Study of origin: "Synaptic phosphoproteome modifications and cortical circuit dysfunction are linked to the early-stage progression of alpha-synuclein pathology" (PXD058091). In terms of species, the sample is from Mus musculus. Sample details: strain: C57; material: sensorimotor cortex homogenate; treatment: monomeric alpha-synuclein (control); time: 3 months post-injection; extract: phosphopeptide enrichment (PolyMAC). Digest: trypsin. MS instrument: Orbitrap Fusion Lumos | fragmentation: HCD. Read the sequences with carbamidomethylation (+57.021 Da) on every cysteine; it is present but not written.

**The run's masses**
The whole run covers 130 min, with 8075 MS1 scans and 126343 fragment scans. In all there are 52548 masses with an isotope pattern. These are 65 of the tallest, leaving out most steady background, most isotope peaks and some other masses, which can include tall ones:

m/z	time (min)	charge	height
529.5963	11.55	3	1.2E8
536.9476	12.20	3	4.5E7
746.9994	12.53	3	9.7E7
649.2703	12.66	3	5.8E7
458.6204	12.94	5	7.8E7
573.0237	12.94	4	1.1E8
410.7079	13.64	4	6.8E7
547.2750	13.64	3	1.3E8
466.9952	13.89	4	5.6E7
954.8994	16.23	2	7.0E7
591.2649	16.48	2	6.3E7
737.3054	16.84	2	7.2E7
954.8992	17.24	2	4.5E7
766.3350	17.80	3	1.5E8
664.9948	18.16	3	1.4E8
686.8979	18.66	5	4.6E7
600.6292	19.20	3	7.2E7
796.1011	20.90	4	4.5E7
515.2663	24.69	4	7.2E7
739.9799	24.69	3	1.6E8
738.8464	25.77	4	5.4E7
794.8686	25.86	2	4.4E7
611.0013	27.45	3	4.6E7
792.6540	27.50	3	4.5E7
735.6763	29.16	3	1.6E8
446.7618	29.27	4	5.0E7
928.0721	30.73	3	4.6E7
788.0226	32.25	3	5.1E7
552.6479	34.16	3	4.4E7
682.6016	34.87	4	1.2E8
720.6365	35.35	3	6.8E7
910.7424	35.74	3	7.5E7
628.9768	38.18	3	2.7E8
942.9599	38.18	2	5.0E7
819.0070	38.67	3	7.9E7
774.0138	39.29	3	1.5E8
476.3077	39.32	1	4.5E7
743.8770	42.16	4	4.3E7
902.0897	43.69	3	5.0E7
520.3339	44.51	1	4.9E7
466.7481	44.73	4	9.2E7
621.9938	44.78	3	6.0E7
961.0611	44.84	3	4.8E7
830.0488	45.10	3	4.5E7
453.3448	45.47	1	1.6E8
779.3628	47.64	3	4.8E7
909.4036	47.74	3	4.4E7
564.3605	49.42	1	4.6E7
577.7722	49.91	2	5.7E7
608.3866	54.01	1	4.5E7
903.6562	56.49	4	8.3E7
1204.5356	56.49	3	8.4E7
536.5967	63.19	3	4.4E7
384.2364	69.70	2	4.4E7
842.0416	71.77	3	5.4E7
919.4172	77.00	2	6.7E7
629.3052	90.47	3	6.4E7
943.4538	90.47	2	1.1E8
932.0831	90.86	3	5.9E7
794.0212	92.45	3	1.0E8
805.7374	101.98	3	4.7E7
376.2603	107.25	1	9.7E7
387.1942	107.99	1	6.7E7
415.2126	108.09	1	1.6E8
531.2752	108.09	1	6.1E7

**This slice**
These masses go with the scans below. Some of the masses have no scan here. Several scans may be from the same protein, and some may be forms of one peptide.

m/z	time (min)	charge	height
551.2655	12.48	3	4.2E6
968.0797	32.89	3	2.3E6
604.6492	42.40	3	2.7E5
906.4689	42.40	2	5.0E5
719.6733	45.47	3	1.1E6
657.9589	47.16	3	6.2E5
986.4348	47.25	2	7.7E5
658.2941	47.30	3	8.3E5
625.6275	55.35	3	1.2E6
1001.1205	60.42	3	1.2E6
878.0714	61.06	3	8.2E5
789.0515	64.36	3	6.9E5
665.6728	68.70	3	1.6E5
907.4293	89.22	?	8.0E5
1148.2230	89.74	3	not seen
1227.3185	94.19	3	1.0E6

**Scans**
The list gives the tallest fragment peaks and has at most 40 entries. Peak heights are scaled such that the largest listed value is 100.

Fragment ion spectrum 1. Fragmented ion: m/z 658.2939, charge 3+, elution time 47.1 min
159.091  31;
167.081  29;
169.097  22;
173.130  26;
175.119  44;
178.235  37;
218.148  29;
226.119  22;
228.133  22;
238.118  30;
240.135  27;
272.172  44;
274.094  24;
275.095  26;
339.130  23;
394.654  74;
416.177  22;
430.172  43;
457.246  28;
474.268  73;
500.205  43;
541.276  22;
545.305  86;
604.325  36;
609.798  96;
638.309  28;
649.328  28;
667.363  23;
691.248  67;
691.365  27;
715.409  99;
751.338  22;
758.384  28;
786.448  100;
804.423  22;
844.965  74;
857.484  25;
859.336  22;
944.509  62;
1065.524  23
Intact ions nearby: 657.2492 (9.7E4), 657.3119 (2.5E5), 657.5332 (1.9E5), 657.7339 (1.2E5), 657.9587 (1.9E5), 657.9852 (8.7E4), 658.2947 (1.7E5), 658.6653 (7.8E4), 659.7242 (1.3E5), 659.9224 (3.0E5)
Peaks accounted for:
218.148 y(2)
474.268 y(5)
545.305 y(6)
715.409 y(8)
786.448 y(9)
857.484 y(10)
944.509 y(11)
691.248 b(7)-H3PO4
859.336 b(9)-H3PO4
240.135 APA internal
Putative peptide: QSS[+79.9663]APAS[+79.9663]PAASAAGLAGQAAK selected as M+1
Confidence in the match: tentative, 55%
Other contenders: QS[+79.9663]SAPAS[+79.9663]PAASAAGLAGQAAK selected as M+1 (doubtful, 25%); QS[+79.9663]S[+79.9663]APASPAASAAGLAGQAAK selected as M+1 (doubtful, 5%)

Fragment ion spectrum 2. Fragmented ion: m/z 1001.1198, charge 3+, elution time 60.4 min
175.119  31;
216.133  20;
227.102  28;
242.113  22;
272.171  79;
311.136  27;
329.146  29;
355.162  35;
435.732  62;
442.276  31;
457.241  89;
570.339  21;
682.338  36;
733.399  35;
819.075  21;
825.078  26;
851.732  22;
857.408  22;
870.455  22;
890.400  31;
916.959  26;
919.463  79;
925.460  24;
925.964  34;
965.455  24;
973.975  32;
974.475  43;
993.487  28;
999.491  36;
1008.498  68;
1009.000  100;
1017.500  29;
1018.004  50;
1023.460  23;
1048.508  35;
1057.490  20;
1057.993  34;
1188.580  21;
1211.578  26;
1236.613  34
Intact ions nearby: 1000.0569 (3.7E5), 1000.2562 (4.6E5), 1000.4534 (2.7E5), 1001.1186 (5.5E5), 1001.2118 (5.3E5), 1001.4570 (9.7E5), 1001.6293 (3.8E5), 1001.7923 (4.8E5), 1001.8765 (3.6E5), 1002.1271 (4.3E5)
Peaks accounted for:
175.119 y(1)
870.455 y(7)
435.732 y(7) 2+
925.460 y(16)-H3PO4 2+
965.455 y(16)-H2O 2+
1057.490 y(18)-H3PO4 2+
925.964 y(16)-H3PO4 2+ 13C
1057.993 y(18)-H3PO4 2+ 13C
Putative peptide: GLYPGSSKPS[+79.9663]PIYISSYSS[+79.9663]PAREQNR
Confidence in the match: doubtful, 25%
Other contenders: GLYPGSS[+79.9663]KPSPIYISSYSS[+79.9663]PAREQNR (doubtful, 5%); GLYPGS[+79.9663]SKPSPIYISSYSS[+79.9663]PAREQNR (doubtful, 5%)

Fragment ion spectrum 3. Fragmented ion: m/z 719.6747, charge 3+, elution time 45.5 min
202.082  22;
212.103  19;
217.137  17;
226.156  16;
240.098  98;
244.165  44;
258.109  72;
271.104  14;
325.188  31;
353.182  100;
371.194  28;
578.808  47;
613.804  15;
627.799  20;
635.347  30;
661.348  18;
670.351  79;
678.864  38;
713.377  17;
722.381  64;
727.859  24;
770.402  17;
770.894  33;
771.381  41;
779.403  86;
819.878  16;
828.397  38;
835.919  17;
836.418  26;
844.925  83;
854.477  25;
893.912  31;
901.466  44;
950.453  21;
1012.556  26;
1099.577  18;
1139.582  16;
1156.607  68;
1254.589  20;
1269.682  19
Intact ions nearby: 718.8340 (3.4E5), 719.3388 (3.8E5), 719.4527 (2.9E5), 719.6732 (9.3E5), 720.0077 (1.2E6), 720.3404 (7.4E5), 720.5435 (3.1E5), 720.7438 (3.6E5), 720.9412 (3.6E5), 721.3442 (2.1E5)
Peaks accounted for:
244.165 y(2)
1254.589 y(12)
627.799 y(12) 2+
727.859 y(14) 2+
771.381 y(15) 2+
828.397 y(16) 2+
893.912 y(17) 2+
950.453 y(18) 2+
258.109 b(2)
371.194 b(3)
226.156 y(2)-H2O
854.477 y(8)-H3PO4
1012.556 y(10)-H3PO4
1099.577 y(11)-H3PO4
1156.607 y(12)-H3PO4
578.808 y(12)-H3PO4 2+
1269.682 y(13)-H3PO4
635.347 y(13)-H3PO4 2+
678.864 y(14)-H3PO4 2+
722.381 y(15)-H3PO4 2+
779.403 y(16)-H3PO4 2+
819.878 y(16)-NH3 2+
844.925 y(17)-H3PO4 2+
901.466 y(18)-H3PO4 2+
240.098 b(2)-H2O
353.182 b(3)-H2O
202.082 NS internal
212.103 NP internal
Putative peptide: EQLMNSSLGSGTAS[+79.9663]LRSNPK
Confidence in the match: tentative, 45%
Other contenders: EQLMNSSLGSGTASLRS[+79.9663]NPK (doubtful, 35%); EQLMNSSLGSGT[+79.9663]ASLRSNPK (doubtful, 10%)

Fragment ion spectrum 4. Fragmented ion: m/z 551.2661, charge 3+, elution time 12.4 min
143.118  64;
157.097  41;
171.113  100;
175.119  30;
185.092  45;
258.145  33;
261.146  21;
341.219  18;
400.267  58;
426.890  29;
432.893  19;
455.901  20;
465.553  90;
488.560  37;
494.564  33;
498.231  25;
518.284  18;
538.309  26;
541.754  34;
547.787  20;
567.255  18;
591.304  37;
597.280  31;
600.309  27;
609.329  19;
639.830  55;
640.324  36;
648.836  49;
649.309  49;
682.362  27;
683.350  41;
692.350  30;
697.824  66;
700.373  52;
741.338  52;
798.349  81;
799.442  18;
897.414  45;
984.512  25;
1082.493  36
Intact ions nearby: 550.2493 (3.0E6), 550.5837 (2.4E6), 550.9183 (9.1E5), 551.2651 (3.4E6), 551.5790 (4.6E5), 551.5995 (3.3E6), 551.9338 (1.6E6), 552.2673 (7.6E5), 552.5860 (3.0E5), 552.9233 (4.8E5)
Peaks accounted for:
175.119 y(1)
400.267 y(3)
741.338 y(6)
798.349 y(7)
897.414 y(8)
1082.493 y(10)
541.754 y(10) 2+
697.824 y(13) 2+
465.553 y(13) 3+
494.564 y(14) 3+
171.113 b(2)
258.145 b(3)
700.373 y(7)-H3PO4
799.442 y(8)-H3PO4
984.512 y(10)-H3PO4
600.309 y(12)-H3PO4 2+
648.836 y(13)-H3PO4 2+
692.350 y(14)-H3PO4 2+
143.118 a(2)
157.097 VG internal
185.092 SP internal
498.231 PSQGQ internal
Putative peptide: VASPSQGQVGSSS[+79.9663]PKR
Confidence in the match: leaning, 80%
Other contenders: VASPSQGQVGSS[+79.9663]SPKR (doubtful, 10%); VASPSQGQVGS[+79.9663]SSPKR (doubtful, 5%)

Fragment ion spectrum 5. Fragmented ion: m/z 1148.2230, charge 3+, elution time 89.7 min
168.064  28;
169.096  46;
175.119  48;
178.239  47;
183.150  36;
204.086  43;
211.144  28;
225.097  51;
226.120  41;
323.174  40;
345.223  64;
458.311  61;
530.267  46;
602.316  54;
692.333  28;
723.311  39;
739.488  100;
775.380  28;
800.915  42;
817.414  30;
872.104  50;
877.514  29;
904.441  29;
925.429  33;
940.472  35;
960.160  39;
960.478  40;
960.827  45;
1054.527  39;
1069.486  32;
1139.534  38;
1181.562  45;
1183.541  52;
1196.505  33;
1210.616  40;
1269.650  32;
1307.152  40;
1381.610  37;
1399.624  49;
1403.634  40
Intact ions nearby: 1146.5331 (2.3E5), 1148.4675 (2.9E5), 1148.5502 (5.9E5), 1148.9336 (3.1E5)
Peaks accounted for:
175.119 y(1)
345.223 y(3)
458.311 y(4)
739.488 y(7)
225.097 b(2)
925.429 b(9)
1181.562 b(11)
1399.624 b(13)
692.333 b(7)-H2O
1381.610 b(13)-H2O
960.478 b(18)-H3PO4 2+
Putative peptide: SHPSLSTTNQQMSPIIQS[+79.9663]VGSTSSS[+79.9663]PALLGIR selected as M+1
Confidence in the match: doubtful, 10%
Other contenders: SHPSLSTTNQQMSPIIQSVGSTS[+79.9663]SS[+79.9663]PALLGIR selected as M+1 (doubtful, 10%); SHPSLSTTNQQMSPIIQSVGST[+79.9663]SSS[+79.9663]PALLGIR selected as M+1 (doubtful, 10%); SHPSLSTTNQQMSPIIQS[+79.9663]VGSTS[+79.9663]SSPALLGIR selected as M+1 (doubtful, 10%)

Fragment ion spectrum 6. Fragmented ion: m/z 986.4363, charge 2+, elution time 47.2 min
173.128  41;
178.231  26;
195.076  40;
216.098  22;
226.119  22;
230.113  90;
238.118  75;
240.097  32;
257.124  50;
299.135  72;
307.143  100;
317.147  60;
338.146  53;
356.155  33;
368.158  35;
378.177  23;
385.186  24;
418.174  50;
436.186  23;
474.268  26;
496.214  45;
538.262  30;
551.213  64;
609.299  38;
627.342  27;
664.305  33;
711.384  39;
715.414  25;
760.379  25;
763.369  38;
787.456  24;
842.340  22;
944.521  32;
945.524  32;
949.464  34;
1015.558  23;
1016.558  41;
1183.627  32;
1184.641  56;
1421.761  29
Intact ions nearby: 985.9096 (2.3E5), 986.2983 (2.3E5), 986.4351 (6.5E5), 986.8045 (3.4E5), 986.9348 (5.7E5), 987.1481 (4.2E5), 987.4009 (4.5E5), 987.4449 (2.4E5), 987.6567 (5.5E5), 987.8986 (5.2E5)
Peaks accounted for:
474.268 y(5)
715.414 y(8)
944.521 y(11)
1015.558 y(12)
216.098 b(2)
356.155 b(4)-H3PO4
945.524 y(11) 13C
Putative peptide: QSS[+79.9663]APAS[+79.9663]PAASAAGLAGQAAK
Confidence in the match: fairly confident, 85%

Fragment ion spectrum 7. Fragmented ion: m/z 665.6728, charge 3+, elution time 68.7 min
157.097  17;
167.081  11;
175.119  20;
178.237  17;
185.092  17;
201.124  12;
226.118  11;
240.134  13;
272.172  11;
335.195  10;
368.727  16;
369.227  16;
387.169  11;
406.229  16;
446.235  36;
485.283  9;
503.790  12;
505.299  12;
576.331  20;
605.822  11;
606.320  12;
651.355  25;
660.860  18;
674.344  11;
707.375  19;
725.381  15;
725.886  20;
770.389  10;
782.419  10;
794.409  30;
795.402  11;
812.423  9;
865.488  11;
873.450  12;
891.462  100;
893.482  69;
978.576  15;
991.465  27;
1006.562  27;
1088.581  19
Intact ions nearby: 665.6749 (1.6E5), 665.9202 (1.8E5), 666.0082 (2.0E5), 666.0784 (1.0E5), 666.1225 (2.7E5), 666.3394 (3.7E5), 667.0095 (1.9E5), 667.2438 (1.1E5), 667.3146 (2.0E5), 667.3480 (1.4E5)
Peaks accounted for:
335.195 y(3)
406.229 y(4)
505.299 y(5)
576.331 y(6)
707.375 y(7)
794.409 y(8)
891.462 y(9)
446.235 y(9) 2+
201.124 b(2)
485.283 b(4)
991.465 b(8)
873.450 y(9)-H2O
651.355 b(6)-H3PO4
893.482 b(8)-H3PO4
1006.562 b(9)-H3PO4
503.790 b(9)-H3PO4 2+
157.097 PS-CO internal
167.081 PS-H2O internal
185.092 PS internal
226.118 QP internal
387.169 PSMA internal
Putative peptide: LSRQPS[+79.9663]IELPSMAVASTK
Confidence in the match: confident, 98%

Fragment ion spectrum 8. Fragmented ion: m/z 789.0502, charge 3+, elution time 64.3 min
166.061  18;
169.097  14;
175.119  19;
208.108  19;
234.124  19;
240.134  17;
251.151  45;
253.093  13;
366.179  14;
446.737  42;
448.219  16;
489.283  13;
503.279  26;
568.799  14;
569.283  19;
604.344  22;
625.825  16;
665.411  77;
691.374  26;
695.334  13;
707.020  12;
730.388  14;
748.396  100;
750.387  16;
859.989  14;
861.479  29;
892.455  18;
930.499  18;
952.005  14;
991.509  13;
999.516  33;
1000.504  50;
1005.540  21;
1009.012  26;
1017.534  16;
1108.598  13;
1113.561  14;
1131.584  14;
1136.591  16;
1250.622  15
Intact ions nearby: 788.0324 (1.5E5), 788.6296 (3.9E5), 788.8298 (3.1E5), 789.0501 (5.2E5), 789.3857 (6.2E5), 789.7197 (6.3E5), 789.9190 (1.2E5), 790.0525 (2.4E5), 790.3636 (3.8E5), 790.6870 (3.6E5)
Peaks accounted for:
175.119 y(1)
604.344 y(6)
691.374 y(7)
748.396 y(8)
861.479 y(9)
251.151 b(2)
366.179 b(3)
240.134 b(4) 2+
892.455 b(7)
446.737 b(7) 2+
1005.540 b(8)
503.279 b(8) 2+
1136.591 b(9)
568.799 b(9) 2+
1250.622 b(10)
625.825 b(10) 2+
730.388 y(8)-H2O
930.499 y(10)-H3PO4
1017.534 y(11)-H3PO4
1131.584 y(12)-H3PO4
1009.012 y(19)-H3PO4 2+
1108.598 a(9)
253.093 HD internal
Putative peptide: IHDLREQLMNSS[+79.9663]LGSGTASLR
Confidence in the match: fairly confident, 95%

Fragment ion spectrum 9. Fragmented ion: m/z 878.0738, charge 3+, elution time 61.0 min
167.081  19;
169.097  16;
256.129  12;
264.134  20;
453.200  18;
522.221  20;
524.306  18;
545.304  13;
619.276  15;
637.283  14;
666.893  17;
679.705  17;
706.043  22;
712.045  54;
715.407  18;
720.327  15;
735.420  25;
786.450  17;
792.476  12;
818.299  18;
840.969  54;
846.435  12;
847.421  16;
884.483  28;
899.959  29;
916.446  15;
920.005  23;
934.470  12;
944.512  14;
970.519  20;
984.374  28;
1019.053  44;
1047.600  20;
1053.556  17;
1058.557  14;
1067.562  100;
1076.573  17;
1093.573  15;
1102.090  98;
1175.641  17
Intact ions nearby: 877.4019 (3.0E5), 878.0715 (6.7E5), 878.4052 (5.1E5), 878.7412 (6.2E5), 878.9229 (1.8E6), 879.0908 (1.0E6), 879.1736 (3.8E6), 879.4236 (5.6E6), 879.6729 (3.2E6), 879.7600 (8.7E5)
Peaks accounted for:
545.304 y(6)
715.407 y(8)
786.450 y(9)
944.512 y(11)
522.221 b(9) 2+
1053.556 y(24)-H3PO4 2+
Putative peptide: NFS[+79.9663]VGRQSSAPAS[+79.9663]PAASAAGLAGQAAK
Confidence in the match: doubtful, 30%
Other contenders: NFSVGRQSS[+79.9663]APAS[+79.9663]PAASAAGLAGQAAK (doubtful, 10%); NFS[+79.9663]VGRQSS[+79.9663]APASPAASAAGLAGQAAK (doubtful, 10%)

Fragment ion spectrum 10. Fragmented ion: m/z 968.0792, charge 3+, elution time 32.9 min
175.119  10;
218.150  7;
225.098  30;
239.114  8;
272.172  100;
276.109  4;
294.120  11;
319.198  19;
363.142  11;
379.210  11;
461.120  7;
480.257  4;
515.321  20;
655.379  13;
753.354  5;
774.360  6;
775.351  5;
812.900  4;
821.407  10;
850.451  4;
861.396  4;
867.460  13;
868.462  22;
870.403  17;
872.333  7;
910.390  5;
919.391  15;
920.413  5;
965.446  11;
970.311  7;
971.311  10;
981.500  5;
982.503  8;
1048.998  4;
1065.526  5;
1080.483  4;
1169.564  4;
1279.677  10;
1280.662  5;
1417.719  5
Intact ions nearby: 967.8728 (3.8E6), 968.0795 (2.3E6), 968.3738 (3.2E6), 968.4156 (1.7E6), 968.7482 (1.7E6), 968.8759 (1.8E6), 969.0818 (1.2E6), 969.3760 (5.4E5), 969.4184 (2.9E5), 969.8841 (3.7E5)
Peaks accounted for:
175.119 y(1)
272.172 y(2)
379.210 b(3)
480.257 b(4)
Putative peptide: LQHTGPADDGATRS[+79.9663]PS[+79.9663]IDS[+79.9663]IQKDPR
Confidence in the match: doubtful, 20%
Other contenders: LQHTGPADDGAT[+79.9663]RS[+79.9663]PSIDS[+79.9663]IQKDPR (doubtful, 10%); LQHTGPADDGAT[+79.9663]RS[+79.9663]PS[+79.9663]IDSIQKDPR (doubtful, 5%)

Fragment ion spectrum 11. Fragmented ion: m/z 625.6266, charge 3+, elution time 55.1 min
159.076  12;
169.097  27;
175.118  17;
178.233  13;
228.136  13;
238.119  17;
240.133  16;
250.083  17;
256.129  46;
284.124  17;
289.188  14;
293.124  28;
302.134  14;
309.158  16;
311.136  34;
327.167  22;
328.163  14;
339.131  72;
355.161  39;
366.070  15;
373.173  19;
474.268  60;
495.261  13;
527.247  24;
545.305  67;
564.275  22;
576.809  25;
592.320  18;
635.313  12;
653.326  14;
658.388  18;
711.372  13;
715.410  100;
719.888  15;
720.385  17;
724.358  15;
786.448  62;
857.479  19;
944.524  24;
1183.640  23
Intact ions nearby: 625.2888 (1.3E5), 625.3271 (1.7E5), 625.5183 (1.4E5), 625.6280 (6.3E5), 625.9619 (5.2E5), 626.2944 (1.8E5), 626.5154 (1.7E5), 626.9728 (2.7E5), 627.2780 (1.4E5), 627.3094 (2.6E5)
Compared with scan 6, the neutral mass is about 97.00 Da lighter. Recurring here: scan 6's y(5), y(8) and y(11).
Peaks accounted for:
289.188 y(3)
474.268 y(5)
545.305 y(6)
658.388 y(7)
715.410 y(8)
786.448 y(9)
857.479 y(10)
944.524 y(11)
1183.640 y(14)
592.320 y(14) 2+
719.888 y(17) 2+
366.070 b(3)
711.372 y(17)-NH3 2+
339.131 b(4)-H3PO4
159.076 SA internal
169.097 AP internal
238.119 SAP-H2O internal
240.133 APA internal
256.129 SAP internal
327.167 SAPA internal
328.163 AGQA internal
495.261 PASPAA internal
720.385 y(17) 2+ 13C
Putative peptide: [-17.0265]-QS[+79.9663]SAPASPAASAAGLAGQAAK
Confidence in the match: tentative, 60%
Other contenders: [-17.0265]-QSS[+79.9663]APASPAASAAGLAGQAAK (doubtful, 35%)

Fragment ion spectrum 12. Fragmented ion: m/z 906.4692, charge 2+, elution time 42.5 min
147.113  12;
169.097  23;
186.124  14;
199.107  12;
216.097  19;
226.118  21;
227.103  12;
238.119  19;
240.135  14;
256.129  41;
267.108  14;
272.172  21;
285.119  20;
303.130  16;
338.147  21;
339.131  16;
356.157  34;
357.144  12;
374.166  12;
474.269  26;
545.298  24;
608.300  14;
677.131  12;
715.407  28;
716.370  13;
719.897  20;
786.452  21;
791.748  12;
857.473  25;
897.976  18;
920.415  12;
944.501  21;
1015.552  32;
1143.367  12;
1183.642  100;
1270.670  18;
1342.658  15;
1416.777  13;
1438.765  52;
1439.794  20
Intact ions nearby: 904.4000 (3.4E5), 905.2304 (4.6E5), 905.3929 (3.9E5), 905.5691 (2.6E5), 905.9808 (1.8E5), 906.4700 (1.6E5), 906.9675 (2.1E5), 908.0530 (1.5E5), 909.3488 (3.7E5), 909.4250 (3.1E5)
Against scan 6, the neutral mass is about 159.93 Da lighter. Shared peaks include scan 6's b(2), y(5), y(8), y(11) and y(12).
Peaks accounted for:
147.113 y(1)
474.269 y(5)
545.298 y(6)
715.407 y(8)
786.452 y(9)
857.473 y(10)
944.501 y(11)
1015.552 y(12)
1183.642 y(14)
1270.670 y(15)
1438.765 y(17)
719.897 y(17) 2+
216.097 b(2)
303.130 b(3)
374.166 b(4)
285.119 b(3)-H2O
356.157 b(4)-H2O
357.144 b(4)-NH3
169.097 AP internal
238.119 SAP-H2O internal
240.135 APA internal
256.129 SAP internal
Putative peptide: QSSAPASPAASAAGLAGQAAK
Confidence in the match: confident, 99%

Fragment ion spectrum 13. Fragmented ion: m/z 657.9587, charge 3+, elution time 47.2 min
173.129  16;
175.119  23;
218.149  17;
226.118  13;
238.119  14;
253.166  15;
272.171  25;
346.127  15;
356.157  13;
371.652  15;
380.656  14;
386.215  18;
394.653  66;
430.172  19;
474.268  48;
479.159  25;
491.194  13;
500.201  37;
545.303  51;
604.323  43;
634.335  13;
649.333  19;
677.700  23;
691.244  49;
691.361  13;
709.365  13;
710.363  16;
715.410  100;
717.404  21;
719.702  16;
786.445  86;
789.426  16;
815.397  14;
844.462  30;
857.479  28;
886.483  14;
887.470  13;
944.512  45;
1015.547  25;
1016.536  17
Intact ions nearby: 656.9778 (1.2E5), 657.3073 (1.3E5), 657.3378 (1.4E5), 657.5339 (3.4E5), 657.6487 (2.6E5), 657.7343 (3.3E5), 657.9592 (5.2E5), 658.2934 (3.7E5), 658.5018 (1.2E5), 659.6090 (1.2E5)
Same neutral mass as scan 6, at another charge and at about the same time. Recurring here: that scan's y(5), y(8), y(11) and y(12).
Peaks accounted for:
218.149 y(2)
474.268 y(5)
545.303 y(6)
715.410 y(8)
786.445 y(9)
857.479 y(10)
944.512 y(11)
1015.547 y(12)
356.157 b(4)-H3PO4
691.244 b(7)-H3PO4
Putative peptide: QSS[+79.9663]APAS[+79.9663]PAASAAGLAGQAAK
Confidence in the match: tentative, 55%
Other contenders: QS[+79.9663]SAPAS[+79.9663]PAASAAGLAGQAAK (tentative, 45%)

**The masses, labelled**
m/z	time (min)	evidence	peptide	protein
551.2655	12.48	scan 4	VASPSQGQVGSSS[+79.9663]PKR (site uncertain)	Pkp4
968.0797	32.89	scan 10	LQHTGPADDGATRS[+79.9663]PS[+79.9663]IDS[+79.9663]IQKDPR (only a guess)	Pkp4, if the peptide is right
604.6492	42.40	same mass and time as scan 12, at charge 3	QSSAPASPAASAAGLAGQAAK	Camk2g
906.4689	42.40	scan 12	QSSAPASPAASAAGLAGQAAK	Camk2g
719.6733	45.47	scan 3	EQLMNSSLGSGTAS[+79.9663]LRSNPK (site uncertain)	Dlg4
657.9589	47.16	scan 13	QSS[+79.9663]APAS[+79.9663]PAASAAGLAGQAAK (site uncertain)	Camk2g
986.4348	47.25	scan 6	QSS[+79.9663]APAS[+79.9663]PAASAAGLAGQAAK	Camk2g
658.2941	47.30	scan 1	QSS[+79.9663]APAS[+79.9663]PAASAAGLAGQAAK selected as M+1 (site uncertain)	Camk2g
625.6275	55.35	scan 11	[-17.0265]-QS[+79.9663]SAPASPAASAAGLAGQAAK (site uncertain)	Camk2g
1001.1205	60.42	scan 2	GLYPGSSKPS[+79.9663]PIYISSYSS[+79.9663]PAREQNR (only a guess)	Pkp4, if the peptide is right
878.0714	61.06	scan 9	NFS[+79.9663]VGRQSSAPAS[+79.9663]PAASAAGLAGQAAK (only a guess)	Camk2g, if the peptide is right
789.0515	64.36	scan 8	IHDLREQLMNSS[+79.9663]LGSGTASLR	Dlg4
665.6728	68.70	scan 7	LSRQPS[+79.9663]IELPSMAVASTK	Lsp1
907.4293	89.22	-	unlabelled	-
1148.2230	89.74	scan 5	SHPSLSTTNQQMSPIIQS[+79.9663]VGSTSSS[+79.9663]PALLGIR selected as M+1 (only a guess)	Pkp4, if the peptide is right
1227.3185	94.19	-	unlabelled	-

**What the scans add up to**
- Scans 3 and 8: 2 peptides of Disks large homolog 4 (Dlg4, Q62108). These scans cover residues 404-428 of its 724 residues.